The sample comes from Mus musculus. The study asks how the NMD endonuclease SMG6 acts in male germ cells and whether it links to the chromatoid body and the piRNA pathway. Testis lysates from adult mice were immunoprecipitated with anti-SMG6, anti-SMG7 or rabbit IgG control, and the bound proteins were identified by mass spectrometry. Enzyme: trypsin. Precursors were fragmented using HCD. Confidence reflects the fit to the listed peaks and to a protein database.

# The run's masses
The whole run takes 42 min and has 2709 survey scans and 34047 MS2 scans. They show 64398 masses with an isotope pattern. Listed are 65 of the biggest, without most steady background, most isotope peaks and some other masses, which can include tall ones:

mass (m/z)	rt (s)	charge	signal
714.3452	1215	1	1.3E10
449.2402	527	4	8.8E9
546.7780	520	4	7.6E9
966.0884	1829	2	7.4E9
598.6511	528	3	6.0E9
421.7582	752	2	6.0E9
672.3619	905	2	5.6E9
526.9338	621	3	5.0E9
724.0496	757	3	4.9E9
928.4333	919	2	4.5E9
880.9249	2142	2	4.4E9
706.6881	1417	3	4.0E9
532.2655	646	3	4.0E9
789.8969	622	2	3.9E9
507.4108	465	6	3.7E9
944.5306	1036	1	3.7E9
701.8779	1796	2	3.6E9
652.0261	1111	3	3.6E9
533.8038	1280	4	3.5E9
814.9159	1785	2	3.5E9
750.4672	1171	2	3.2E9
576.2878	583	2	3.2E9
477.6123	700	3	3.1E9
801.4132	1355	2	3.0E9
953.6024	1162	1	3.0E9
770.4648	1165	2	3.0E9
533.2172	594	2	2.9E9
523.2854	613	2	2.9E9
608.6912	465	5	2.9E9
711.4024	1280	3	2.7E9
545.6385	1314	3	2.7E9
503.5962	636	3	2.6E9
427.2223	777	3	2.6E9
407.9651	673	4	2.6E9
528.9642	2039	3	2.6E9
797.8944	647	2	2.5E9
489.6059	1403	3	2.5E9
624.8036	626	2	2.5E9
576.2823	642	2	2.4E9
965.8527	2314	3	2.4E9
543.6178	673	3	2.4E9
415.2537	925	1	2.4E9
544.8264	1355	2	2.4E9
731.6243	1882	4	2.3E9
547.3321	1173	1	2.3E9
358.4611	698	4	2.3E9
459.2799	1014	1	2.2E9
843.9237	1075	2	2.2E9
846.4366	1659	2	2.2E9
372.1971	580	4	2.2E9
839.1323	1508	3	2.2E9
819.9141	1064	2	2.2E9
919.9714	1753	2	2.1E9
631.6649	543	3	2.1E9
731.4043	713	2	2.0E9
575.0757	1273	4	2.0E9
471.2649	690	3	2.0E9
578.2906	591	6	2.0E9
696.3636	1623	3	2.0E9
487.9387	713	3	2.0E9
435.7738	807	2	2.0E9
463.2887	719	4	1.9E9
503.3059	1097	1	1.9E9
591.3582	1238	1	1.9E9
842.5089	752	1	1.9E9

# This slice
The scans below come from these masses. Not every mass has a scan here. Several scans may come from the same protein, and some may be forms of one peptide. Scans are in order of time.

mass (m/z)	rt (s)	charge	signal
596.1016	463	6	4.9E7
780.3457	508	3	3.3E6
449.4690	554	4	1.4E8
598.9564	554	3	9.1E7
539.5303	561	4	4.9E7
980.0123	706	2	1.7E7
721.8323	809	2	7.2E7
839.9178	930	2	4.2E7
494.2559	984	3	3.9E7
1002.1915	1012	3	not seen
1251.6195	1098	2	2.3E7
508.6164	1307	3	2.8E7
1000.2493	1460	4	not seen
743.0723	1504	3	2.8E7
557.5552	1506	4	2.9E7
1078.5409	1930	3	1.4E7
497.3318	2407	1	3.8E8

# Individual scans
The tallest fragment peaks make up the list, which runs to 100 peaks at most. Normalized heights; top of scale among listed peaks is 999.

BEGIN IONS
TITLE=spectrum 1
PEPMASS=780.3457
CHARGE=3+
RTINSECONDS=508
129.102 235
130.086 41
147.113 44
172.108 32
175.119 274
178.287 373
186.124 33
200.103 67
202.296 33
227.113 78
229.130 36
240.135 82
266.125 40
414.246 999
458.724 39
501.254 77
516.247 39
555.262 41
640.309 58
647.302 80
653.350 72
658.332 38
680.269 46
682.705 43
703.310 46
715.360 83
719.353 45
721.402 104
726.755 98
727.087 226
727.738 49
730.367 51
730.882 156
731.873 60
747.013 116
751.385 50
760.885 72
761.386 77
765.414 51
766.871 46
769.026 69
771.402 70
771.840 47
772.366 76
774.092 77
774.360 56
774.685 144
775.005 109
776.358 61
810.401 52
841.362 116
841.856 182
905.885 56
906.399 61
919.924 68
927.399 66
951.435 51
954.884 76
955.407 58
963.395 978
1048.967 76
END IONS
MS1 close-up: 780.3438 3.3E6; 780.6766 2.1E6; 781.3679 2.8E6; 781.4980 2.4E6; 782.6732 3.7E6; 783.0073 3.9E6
Interpretation: SRHHEMPREYNEDEDPAAR - very likely, 90%
Source protein: Protein Red (Ik, Q9Z1M8)
Labelled peaks:
ion	m/z
y4	414.246
b15²⁺	963.395
y1	175.119
b13²⁺ iso1	841.856
b13²⁺	841.362
internal-PAA	240.135
b5	647.302
b2-NH3	227.113
b15-NH3²⁺	954.884
y6-H2O	640.309
b14²⁺	905.885
b8²⁺	516.247
y2-NH3	229.130

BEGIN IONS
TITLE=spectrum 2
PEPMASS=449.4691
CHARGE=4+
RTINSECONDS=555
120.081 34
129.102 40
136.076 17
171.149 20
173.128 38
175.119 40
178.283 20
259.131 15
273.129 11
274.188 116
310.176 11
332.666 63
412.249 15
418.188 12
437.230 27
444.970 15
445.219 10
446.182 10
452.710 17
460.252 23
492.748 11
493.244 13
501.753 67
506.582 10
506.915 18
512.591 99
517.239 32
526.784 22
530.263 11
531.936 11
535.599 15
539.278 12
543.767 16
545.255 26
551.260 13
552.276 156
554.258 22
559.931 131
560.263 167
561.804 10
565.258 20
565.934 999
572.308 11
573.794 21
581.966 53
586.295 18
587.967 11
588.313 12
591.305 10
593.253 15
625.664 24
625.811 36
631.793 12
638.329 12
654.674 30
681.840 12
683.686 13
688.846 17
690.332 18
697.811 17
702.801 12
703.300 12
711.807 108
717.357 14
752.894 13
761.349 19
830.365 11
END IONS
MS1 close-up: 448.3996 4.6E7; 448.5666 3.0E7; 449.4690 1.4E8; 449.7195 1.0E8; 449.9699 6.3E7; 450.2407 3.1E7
Interpretation: VC[+57.0215]REFTEREQGEVR - near certain, 99%
Source protein: Ubiquitin carboxyl-terminal hydrolase isozyme L1 (Uchl1, Q9R0P9)
Labelled peaks:
ion	m/z
y13³⁺	565.934
y9²⁺	552.276
y2	274.188
y12³⁺	512.591
y8²⁺	501.753
y1	175.119
y10²⁺	625.811
imm F	120.081
y7²⁺	437.230
b4	545.255
y4	460.252
b12²⁺	761.349
y11²⁺	690.332
y9-NH3²⁺	543.767
internal-C[+57.0215]REF	593.253
precursor-H2O⁴⁺	444.970
y6	717.357
y8-NH3²⁺	493.244
y5	588.313
b4²⁺	273.129
y8-H2O²⁺	492.748
precursor-H2O⁴⁺ iso1	445.219
internal-C[+57.0215]RE	446.182

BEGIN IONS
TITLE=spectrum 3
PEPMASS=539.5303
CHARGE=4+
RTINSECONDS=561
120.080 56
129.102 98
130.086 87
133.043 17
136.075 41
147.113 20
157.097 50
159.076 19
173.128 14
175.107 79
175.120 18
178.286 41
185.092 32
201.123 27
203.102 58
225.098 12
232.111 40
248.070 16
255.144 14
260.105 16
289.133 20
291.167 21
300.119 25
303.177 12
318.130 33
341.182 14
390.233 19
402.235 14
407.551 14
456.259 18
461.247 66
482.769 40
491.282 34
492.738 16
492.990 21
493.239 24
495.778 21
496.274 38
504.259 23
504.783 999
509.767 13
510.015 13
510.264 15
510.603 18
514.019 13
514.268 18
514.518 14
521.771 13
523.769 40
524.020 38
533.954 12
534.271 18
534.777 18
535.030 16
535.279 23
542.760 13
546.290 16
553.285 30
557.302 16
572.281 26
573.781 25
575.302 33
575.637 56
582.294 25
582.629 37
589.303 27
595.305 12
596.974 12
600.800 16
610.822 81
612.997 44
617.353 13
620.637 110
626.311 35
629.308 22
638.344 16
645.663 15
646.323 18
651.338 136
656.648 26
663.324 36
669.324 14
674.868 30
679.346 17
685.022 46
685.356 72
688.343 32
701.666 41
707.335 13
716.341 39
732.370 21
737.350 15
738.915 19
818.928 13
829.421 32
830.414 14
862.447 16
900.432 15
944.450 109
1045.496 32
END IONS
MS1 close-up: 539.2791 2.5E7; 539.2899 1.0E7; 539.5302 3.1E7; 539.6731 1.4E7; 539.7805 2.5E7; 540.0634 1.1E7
Interpretation: TTDLSC[+57.0215]KKPDPPRTPSTPR selected as M+1 - near certain, 99%
Source protein: Transcription elongation factor A protein 2 (Tcea2, Q9QVN7)
Labelled peaks:
ion	m/z
y9²⁺	504.783
y17³⁺	651.338
y11²⁺	610.822
a2	175.107
y18³⁺ iso1	685.356
b2	203.102
y15³⁺ iso1	575.637
y18³⁺	685.022
y16³⁺	612.997
y9-NH3²⁺	496.274
y15³⁺	575.302
b3	318.130
b2-H2O	185.092
y10-H2O²⁺	553.285
y12²⁺	674.868
internal-LS	201.123
b3-H2O	300.119
b10²⁺	573.781
internal-SC[+57.0215]KK	504.259
precursor-NH3⁴⁺ iso1	535.279
y9-H2O²⁺	495.778
internal-C[+57.0215]K	289.133
y13²⁺	738.915
precursor-H2O⁴⁺	534.777
y18⁴⁺ iso1	514.268
y1	175.120
y8²⁺	456.259
imm C(cam)	133.043
y15²⁺	862.447
precursor-NH3⁴⁺	535.030
y14³⁺	546.290
y5	557.302
internal-SC[+57.0215]	248.070
internal-LS-CO	173.128
y18⁴⁺ iso2	514.518
y2-NH3	255.144
internal-KPD	341.182
y11³⁺	407.551
y18⁴⁺	514.019
y14²⁺	818.928

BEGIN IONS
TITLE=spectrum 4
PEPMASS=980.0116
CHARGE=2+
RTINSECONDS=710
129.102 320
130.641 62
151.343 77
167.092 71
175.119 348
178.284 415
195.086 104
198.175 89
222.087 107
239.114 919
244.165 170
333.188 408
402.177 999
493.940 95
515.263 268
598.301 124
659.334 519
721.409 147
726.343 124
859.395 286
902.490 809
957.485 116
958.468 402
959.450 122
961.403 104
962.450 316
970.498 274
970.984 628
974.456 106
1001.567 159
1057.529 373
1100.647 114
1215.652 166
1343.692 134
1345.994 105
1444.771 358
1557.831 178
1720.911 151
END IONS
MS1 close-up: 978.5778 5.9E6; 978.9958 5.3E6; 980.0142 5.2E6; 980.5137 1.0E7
Interpretation: THYLTQDVVPSTSASKPK - near certain, 99%
Source protein: Hypothetical LOC69357 (1700003E24Rik, Q8C1R9)
Labelled peaks:
ion	m/z
b3	402.177
b2	239.114
y9	902.490
b8	958.468
b9	1057.529
y14	1444.771
y1-H2O	129.102
b7	859.395
b4	515.263
y15	1557.831
y2	244.165
y12	1215.652
y10	1001.567
y16	1720.911
y13	1343.692
b6-H2O	726.343
b5-H2O	598.301
y11	1100.647

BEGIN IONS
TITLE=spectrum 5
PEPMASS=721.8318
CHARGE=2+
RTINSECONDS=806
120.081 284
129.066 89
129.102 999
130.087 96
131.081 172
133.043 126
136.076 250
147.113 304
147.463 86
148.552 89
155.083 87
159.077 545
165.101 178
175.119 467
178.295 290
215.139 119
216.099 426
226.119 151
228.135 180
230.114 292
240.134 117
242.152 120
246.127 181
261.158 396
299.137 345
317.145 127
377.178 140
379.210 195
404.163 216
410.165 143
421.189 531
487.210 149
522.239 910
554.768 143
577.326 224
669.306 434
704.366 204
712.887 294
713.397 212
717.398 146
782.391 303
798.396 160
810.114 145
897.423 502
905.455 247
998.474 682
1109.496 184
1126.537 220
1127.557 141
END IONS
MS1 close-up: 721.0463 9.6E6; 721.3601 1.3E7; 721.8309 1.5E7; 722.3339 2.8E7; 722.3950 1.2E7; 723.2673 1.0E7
Interpretation: TGGTQTDLFTC[+57.0215]NK - near certain, 99%
Source protein: Transcription elongation factor A protein 2 (Tcea2, Q9QVN7)
Labelled peaks:
ion	m/z
y1-H2O	129.102
y4	522.239
y8	998.474
b2	159.077
y3	421.189
y7	897.423
y5	669.306
b3	216.099
y2	261.158
b4-H2O	299.137
y1	147.113
y6	782.391
internal-TQ	230.114
imm F	120.081
y9	1126.537
y3-NH3	404.163
y9-NH3	1109.496
a2	131.081
y9-H2O²⁺	554.768
b4	317.145
imm C(cam)	133.043
y1-NH3	130.087

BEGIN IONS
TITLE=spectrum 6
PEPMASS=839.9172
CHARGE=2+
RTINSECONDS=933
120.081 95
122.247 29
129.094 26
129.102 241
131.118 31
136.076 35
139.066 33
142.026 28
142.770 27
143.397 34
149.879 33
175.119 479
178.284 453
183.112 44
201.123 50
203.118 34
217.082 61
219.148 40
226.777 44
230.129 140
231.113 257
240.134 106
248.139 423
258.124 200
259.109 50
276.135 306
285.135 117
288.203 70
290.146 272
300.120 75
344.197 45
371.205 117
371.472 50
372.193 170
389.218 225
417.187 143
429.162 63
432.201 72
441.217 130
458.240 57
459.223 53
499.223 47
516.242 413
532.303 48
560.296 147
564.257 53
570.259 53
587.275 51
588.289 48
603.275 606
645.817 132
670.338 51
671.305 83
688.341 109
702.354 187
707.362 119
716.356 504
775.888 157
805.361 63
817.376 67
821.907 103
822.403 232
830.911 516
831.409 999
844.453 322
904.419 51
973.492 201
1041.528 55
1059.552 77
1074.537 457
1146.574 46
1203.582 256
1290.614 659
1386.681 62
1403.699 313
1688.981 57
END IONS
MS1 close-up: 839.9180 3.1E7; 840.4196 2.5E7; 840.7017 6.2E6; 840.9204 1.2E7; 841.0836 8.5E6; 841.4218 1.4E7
Interpretation: QFLSETEKLSPEDR - near certain, 99%
Source protein: Ubiquitin carboxyl-terminal hydrolase isozyme L1 (Uchl1, Q9R0P9)
Labelled peaks:
ion	m/z
precursor-NH3²⁺	831.409
y11	1290.614
y5	603.275
precursor-H2O²⁺	830.911
y6	716.356
y1	175.119
y9	1074.537
a2	248.139
y4	516.242
y7	844.453
y12	1403.699
b2	276.135
y2	290.146
y10	1203.582
b3	389.218
y8	973.492
b2-H2O	258.124
y12²⁺	702.354
b3-NH3	372.193
y13²⁺	775.888
y11²⁺	645.817
b3-H2O	371.205
imm F	120.081
b7-H2O	817.376
internal-SPED	429.162
y12-NH3	1386.681
internal-SE	217.082
b4-H2O	458.240
b4-NH3	459.223
b5-H2O	587.275
b2-NH3	259.109
internal-LS	201.123
b10-NH3	1146.574
internal-LS-H2O	183.112

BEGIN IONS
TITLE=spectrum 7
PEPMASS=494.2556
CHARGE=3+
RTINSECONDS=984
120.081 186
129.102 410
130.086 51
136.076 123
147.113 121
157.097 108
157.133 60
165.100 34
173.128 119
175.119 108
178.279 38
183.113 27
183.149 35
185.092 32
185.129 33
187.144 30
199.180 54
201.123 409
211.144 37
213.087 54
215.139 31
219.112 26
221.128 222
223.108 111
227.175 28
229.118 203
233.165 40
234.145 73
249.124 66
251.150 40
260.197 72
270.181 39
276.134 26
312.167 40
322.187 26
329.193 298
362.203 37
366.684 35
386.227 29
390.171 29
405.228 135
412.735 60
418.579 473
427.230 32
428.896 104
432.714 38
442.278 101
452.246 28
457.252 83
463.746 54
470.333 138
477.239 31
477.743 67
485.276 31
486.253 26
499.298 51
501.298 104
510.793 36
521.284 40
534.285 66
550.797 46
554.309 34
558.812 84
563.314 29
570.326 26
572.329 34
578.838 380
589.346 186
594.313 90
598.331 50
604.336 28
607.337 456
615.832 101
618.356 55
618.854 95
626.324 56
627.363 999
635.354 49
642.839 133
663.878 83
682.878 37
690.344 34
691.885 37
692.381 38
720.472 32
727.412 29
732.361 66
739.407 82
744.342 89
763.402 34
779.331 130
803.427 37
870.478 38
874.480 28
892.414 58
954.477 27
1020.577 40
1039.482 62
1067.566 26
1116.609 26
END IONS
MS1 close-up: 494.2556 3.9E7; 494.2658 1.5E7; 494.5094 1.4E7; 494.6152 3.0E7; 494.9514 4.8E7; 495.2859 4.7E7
Interpretation: SYERNELFLPGR - near certain, 99%
Source protein: Protein Red (Ik, Q9Z1M8)
Labelled peaks:
ion	m/z
y3	329.193
y5	589.346
imm F	120.081
b6	779.331
imm Y	136.076
a2	223.108
y1	175.119
y10²⁺	615.832
y4	442.278
b8	1039.482
b7	892.414
y3-NH3	312.167
y3²⁺	165.100
b6²⁺	390.171

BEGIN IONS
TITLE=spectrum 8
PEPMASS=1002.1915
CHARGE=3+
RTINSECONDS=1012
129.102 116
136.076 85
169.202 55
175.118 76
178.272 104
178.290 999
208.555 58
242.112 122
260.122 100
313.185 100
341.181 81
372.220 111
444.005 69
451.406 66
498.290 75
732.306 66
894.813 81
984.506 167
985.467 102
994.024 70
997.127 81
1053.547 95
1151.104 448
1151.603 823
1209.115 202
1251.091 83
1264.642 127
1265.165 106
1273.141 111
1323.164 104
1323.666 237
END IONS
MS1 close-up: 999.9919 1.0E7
Interpretation: TGTVTQDPVQAN[+0.9840]QPLTQQTPNPGVSLRR - long shot, 25% / TGTVTQDPVQANQPLTQQ[+0.9840]TPNPGVSLRR - long shot, 15% / TGTVTQDPVQANQPLTQ[+0.9840]QTPNPGVSLRR - long shot, 15% / TGTVTQDPVQ[+0.9840]ANQPLTQQTPNPGVSLRR - long shot, 15% / something unlisted - long shot, 30%
Source protein: Katanin p80 WD40 repeat-containing subunit B1 (Katnb1, Q8BG40), if the peptide is right
Labelled peaks, assuming the first:
ion	m/z
y21²⁺	1151.603
y24²⁺	1323.666
y22²⁺	1209.115
y23-NH3²⁺	1264.642
b3-H2O	242.112
y23²⁺	1273.141
b3	260.122
y19²⁺	1053.547
b4-H2O	341.181
y1	175.118
y9²⁺	498.290

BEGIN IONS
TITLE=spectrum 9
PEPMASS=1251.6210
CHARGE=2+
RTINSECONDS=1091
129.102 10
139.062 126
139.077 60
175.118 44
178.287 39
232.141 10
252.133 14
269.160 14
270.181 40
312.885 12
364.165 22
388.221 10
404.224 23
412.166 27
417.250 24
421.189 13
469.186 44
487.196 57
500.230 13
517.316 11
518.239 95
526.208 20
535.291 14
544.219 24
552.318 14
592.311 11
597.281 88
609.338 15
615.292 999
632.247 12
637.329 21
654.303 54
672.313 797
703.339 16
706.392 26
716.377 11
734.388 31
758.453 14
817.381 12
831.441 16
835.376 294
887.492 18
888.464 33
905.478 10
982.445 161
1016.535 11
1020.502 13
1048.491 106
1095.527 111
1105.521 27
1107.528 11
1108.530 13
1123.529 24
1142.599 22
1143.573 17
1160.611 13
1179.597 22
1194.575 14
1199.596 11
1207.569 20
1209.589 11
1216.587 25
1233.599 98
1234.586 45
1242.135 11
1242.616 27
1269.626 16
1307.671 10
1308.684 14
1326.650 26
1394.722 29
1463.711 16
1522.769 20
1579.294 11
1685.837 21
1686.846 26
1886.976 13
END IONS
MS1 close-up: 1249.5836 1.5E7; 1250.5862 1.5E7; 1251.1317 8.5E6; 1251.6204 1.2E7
Interpretation: SKAEAESLYQSKYEELQITAGR selected as M+1 - very likely, 85% / something unlisted - long shot, 15%
Source protein: Keratin, type II cytoskeletal 1 (KRT1, P04264, Homo sapiens) (or a close relative), a common contaminant
Labelled peaks:
ion	m/z
y1	175.118
y12	1394.722
precursor-NH3²⁺	1242.616
y14 iso1	1686.846
y4	404.224
y10	1179.597
y14	1685.837
y13	1522.769
y8	887.492
y20²⁺	1143.573
b7	703.339
b11	1194.575
b3-H2O	269.160
y7	758.453
y11 iso1	1308.684
b10 iso1	1108.530
b10	1107.528
y9	1016.535
precursor-H2O²⁺	1242.135
y5	517.316
y2	232.141
y11	1307.671

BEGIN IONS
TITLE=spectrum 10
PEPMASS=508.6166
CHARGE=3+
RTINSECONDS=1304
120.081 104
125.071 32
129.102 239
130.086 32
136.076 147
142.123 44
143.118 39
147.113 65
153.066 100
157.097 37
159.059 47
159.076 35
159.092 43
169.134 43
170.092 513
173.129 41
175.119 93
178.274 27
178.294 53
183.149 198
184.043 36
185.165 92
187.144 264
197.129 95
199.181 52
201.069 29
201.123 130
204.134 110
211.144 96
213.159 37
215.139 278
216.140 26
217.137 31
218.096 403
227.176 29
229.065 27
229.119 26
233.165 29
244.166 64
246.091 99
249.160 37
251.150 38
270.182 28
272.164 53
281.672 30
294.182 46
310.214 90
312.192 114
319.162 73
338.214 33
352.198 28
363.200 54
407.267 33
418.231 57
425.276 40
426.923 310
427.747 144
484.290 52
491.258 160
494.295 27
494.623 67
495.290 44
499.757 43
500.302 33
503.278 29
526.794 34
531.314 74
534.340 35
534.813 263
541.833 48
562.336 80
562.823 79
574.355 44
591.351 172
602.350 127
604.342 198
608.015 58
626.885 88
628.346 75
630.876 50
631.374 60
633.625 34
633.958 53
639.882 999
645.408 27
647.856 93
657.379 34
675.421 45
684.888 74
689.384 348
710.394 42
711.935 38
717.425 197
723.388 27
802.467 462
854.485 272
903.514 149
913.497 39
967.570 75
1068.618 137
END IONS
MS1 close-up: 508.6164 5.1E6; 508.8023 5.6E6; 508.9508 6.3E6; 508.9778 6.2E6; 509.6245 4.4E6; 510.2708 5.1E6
Interpretation: NMPITLHLLQSTR - near certain, 99%
Source protein: Transcription elongation factor A protein 2 (Tcea2, Q9QVN7)
Labelled peaks:
ion	m/z
y11²⁺	639.882
a2	218.096
y11³⁺	426.923
y7	854.485
y9²⁺	534.813
y5	604.342
y6	717.425
y10²⁺	591.351
y4	491.258
y7²⁺	427.747
y9	1068.618
internal-PIT	312.192
b2	246.091
y1	175.119
internal-PITLH	562.336
y8	967.570
y11-H2O²⁺ iso1	631.374
y3	363.200
y8²⁺	484.290
y11-H2O²⁺	630.876
internal-PIT-H2O	294.182
internal-PITLHL	675.421
internal-PITL	425.276
internal-TLH	352.198
b2-NH3	229.065
Looks chimeric with: LTLSALVDGK, 2+, precursor 508.80. Ions: y1 147.113, y2 204.134, b2 215.139, y3 319.162, y4 418.231, y5 531.314, y6 602.350, y7 689.384, y8 802.467, y9 903.514

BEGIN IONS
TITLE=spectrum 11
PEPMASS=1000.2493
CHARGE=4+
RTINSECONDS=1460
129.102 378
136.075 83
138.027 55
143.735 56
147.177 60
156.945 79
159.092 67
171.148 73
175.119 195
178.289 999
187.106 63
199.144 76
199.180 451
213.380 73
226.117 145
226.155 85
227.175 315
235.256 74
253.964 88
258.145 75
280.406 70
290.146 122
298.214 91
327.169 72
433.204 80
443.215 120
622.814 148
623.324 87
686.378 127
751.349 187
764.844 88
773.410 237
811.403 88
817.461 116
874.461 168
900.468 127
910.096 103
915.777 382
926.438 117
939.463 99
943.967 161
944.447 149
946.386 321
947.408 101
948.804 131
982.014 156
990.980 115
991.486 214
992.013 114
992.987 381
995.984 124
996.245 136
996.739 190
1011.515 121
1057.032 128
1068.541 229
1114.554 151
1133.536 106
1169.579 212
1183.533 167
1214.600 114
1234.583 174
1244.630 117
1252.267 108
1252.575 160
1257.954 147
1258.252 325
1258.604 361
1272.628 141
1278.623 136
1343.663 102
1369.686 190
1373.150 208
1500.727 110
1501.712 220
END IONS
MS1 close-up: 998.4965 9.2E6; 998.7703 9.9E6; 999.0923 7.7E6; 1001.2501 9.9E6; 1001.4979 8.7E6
Interpretation: LLATGGDDC[+57.0215]RVNLWSINKPNC[+57.0215]IMSLTGHTSPVESVR - very likely, 90%
Source protein: Katanin p80 WD40 repeat-containing subunit B1 (Katnb1, Q8BG40)
Labelled peaks:
ion	m/z
a2	199.180
y18²⁺	992.987
b2	227.175
y7	773.410
y10	1068.541
y11	1169.579
y1	175.119
y13	1369.686
y8	874.461
y17²⁺	944.447
y34³⁺	1257.954
y19²⁺	1057.032
y6	686.378
precursor-NH3⁴⁺	995.984
y9	1011.515
y14	1500.727
b3	298.214
imm W	159.092

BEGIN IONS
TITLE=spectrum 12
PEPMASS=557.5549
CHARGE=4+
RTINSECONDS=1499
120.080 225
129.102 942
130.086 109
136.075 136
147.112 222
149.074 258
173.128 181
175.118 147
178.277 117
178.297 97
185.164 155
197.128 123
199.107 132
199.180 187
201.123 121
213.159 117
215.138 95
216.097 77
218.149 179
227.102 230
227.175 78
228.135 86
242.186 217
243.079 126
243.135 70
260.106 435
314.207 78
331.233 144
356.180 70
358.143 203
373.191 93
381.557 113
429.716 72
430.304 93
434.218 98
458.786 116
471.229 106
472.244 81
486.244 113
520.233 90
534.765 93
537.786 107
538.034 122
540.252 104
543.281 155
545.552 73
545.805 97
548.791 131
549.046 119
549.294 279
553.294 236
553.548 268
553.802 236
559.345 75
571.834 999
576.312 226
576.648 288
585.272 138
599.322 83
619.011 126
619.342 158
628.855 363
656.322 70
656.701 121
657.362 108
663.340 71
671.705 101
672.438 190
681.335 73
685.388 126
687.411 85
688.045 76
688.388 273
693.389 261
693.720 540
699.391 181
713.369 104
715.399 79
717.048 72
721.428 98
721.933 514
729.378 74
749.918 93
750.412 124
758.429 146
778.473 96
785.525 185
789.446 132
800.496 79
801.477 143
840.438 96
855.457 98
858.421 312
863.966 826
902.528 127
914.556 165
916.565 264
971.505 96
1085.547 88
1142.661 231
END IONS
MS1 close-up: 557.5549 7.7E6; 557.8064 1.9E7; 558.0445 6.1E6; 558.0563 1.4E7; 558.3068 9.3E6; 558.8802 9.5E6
Interpretation: MQLKPMEINPEMLNKVLAK - near certain, 99%
Source protein: Ubiquitin carboxyl-terminal hydrolase isozyme L1 (Uchl1, Q9R0P9)
Labelled peaks:
ion	m/z
y10²⁺	571.834
y1-H2O	129.102
y15²⁺	863.966
b2	260.106
y11²⁺	628.855
b7	858.421
y15³⁺ iso1	576.648
precursor-NH3⁴⁺ iso1	553.548
y8	916.565
precursor-NH3⁴⁺ iso2	553.802
precursor-NH3⁴⁺	553.294
y10	1142.661
internal-PE	227.102
y15³⁺	576.312
y1	147.112
internal-LK	242.186
internal-PME	358.143
y6	672.438
y7	785.525
y18³⁺	699.391
y2	218.149
y16³⁺ iso1	619.342
b9²⁺	543.281
internal-VL-CO	185.164
y3	331.233
internal-PMEIN	585.272
internal-PE-CO	199.107
b2-NH3	243.079
y16³⁺	619.011
y17³⁺	656.701
y2-NH3	201.123
internal-VL	213.159
y8²⁺	458.786
y10³⁺	381.557
y1-NH3	130.086
internal-PMEI	471.229
internal-PEMLNK	713.369
y15-NH3²⁺	855.457
b8	971.505
internal-EI-CO	215.138
y4	430.304
y13²⁺	749.918
b3	373.191
b9-NH3²⁺	534.765
b9	1085.547
internal-IN	228.135
y3-NH3	314.207
b6	729.378
b7²⁺	429.716
b11²⁺	656.322
internal-EI	243.135

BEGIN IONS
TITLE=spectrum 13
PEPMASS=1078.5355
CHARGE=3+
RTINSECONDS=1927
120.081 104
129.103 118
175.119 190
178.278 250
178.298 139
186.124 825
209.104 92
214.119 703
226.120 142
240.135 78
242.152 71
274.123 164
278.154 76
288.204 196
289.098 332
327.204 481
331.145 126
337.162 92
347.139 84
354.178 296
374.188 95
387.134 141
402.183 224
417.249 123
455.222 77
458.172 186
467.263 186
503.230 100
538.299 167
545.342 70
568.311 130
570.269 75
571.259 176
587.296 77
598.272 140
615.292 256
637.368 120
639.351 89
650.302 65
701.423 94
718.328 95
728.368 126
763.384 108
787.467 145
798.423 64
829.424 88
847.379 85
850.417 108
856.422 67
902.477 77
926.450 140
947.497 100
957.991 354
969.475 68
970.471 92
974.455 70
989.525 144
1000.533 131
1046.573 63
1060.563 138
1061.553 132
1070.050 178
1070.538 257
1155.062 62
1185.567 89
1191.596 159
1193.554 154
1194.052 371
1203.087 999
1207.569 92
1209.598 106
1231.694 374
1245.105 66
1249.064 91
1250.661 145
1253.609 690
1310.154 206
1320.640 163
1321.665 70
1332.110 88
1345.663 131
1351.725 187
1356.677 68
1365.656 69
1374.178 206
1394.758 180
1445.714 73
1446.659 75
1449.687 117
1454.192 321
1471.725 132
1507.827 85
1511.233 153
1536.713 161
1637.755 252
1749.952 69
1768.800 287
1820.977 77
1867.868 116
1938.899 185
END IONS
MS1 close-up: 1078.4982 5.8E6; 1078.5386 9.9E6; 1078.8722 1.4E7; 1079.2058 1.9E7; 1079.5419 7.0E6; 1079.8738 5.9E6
Interpretation: NVLC[+57.0215]GAITPQQIAVMTSEEMASDELKEIR - near certain, 99%
Source protein: Transcription elongation factor A protein 2 (Tcea2, Q9QVN7)
Labelled peaks:
ion	m/z
y21²⁺	1203.087
a2	186.124
b2	214.119
y22²⁺	1253.609
b3	327.204
internal-C[+57.0215]GA	289.098
y26²⁺	1454.192
internal-PQQ	354.178
y15	1768.800
b6	615.292
y14	1637.755
internal-LC[+57.0215]GA	402.183
y23²⁺	1310.154
y25²⁺	1374.178
y2	288.204
y1	175.119
internal-PQQI	467.263
y17	1938.899
internal-PQQIA	538.299
internal-LC[+57.0215]	274.123
y11	1320.640
y13	1536.713
y10	1191.596
y6	787.467
y8	989.525
internal-PQ	226.120
b6-NH3	598.272
y9	1060.563
y24²⁺	1345.663
internal-LC[+57.0215]G	331.145
b7	728.368
y3	417.249
internal-PQQIAV	637.368
y12	1449.687
y16	1867.868
b8	829.424
internal-TPQQ	455.222
y10-H2O²⁺	587.296
y7	902.477
y26-NH3²⁺	1445.714
y4	545.342
y25-NH3²⁺	1365.656
y22-NH3²⁺	1245.105

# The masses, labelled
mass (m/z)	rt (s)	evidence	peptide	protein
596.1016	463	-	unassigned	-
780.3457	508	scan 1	SRHHEMPREYNEDEDPAAR	Ik
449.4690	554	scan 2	VC[+57.0215]REFTEREQGEVR	Uchl1
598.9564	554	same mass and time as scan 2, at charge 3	VC[+57.0215]REFTEREQGEVR	Uchl1
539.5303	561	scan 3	TTDLSC[+57.0215]KKPDPPRTPSTPR selected as M+1	Tcea2
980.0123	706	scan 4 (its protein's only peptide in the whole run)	THYLTQDVVPSTSASKPK	Hypothetical LOC69357 (Q8C1R9) (rests on one peptide)
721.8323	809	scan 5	TGGTQTDLFTC[+57.0215]NK	Tcea2
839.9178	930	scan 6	QFLSETEKLSPEDR	Uchl1
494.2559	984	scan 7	SYERNELFLPGR	Ik
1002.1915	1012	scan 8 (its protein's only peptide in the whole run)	TGTVTQDPVQAN[+0.9840]QPLTQQTPNPGVSLRR (only a guess)	Katnb1, if the peptide is right (rests on one peptide)
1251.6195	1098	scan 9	SKAEAESLYQSKYEELQITAGR selected as M+1	KRT1 of Homo sapiens (or a close relative), a contaminant
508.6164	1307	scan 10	NMPITLHLLQSTR	Tcea2
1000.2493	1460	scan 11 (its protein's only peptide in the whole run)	LLATGGDDC[+57.0215]RVNLWSINKPNC[+57.0215]IMSLTGHTSPVESVR	Katnb1 (rests on one peptide)
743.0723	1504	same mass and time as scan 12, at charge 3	MQLKPMEINPEMLNKVLAK	Uchl1
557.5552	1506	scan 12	MQLKPMEINPEMLNKVLAK	Uchl1
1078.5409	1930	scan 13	NVLC[+57.0215]GAITPQQIAVMTSEEMASDELKEIR	Tcea2
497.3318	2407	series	probably a PEG-type polymer or detergent, in a series 44.026 Da apart in neutral mass	-

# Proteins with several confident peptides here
- Scans 1 and 7: 2 peptides of Protein Red (Ik, Q9Z1M8). These scans cover residues 55-73 and 225-236 of its 557 residues.
- Scans 2, 6 and 12: 3 peptides of Ubiquitin carboxyl-terminal hydrolase isozyme L1 (Uchl1, Q9R0P9). These scans cover residues 1-19, 116-129 and 200-213 of its 223 residues.
- Scans 3, 5, 10 and 13: 4 peptides of Transcription elongation factor A protein 2 (Tcea2, Q9QVN7). These scans cover residues 35-47, 106-124, 207-235 and 251-263 of its 299 residues.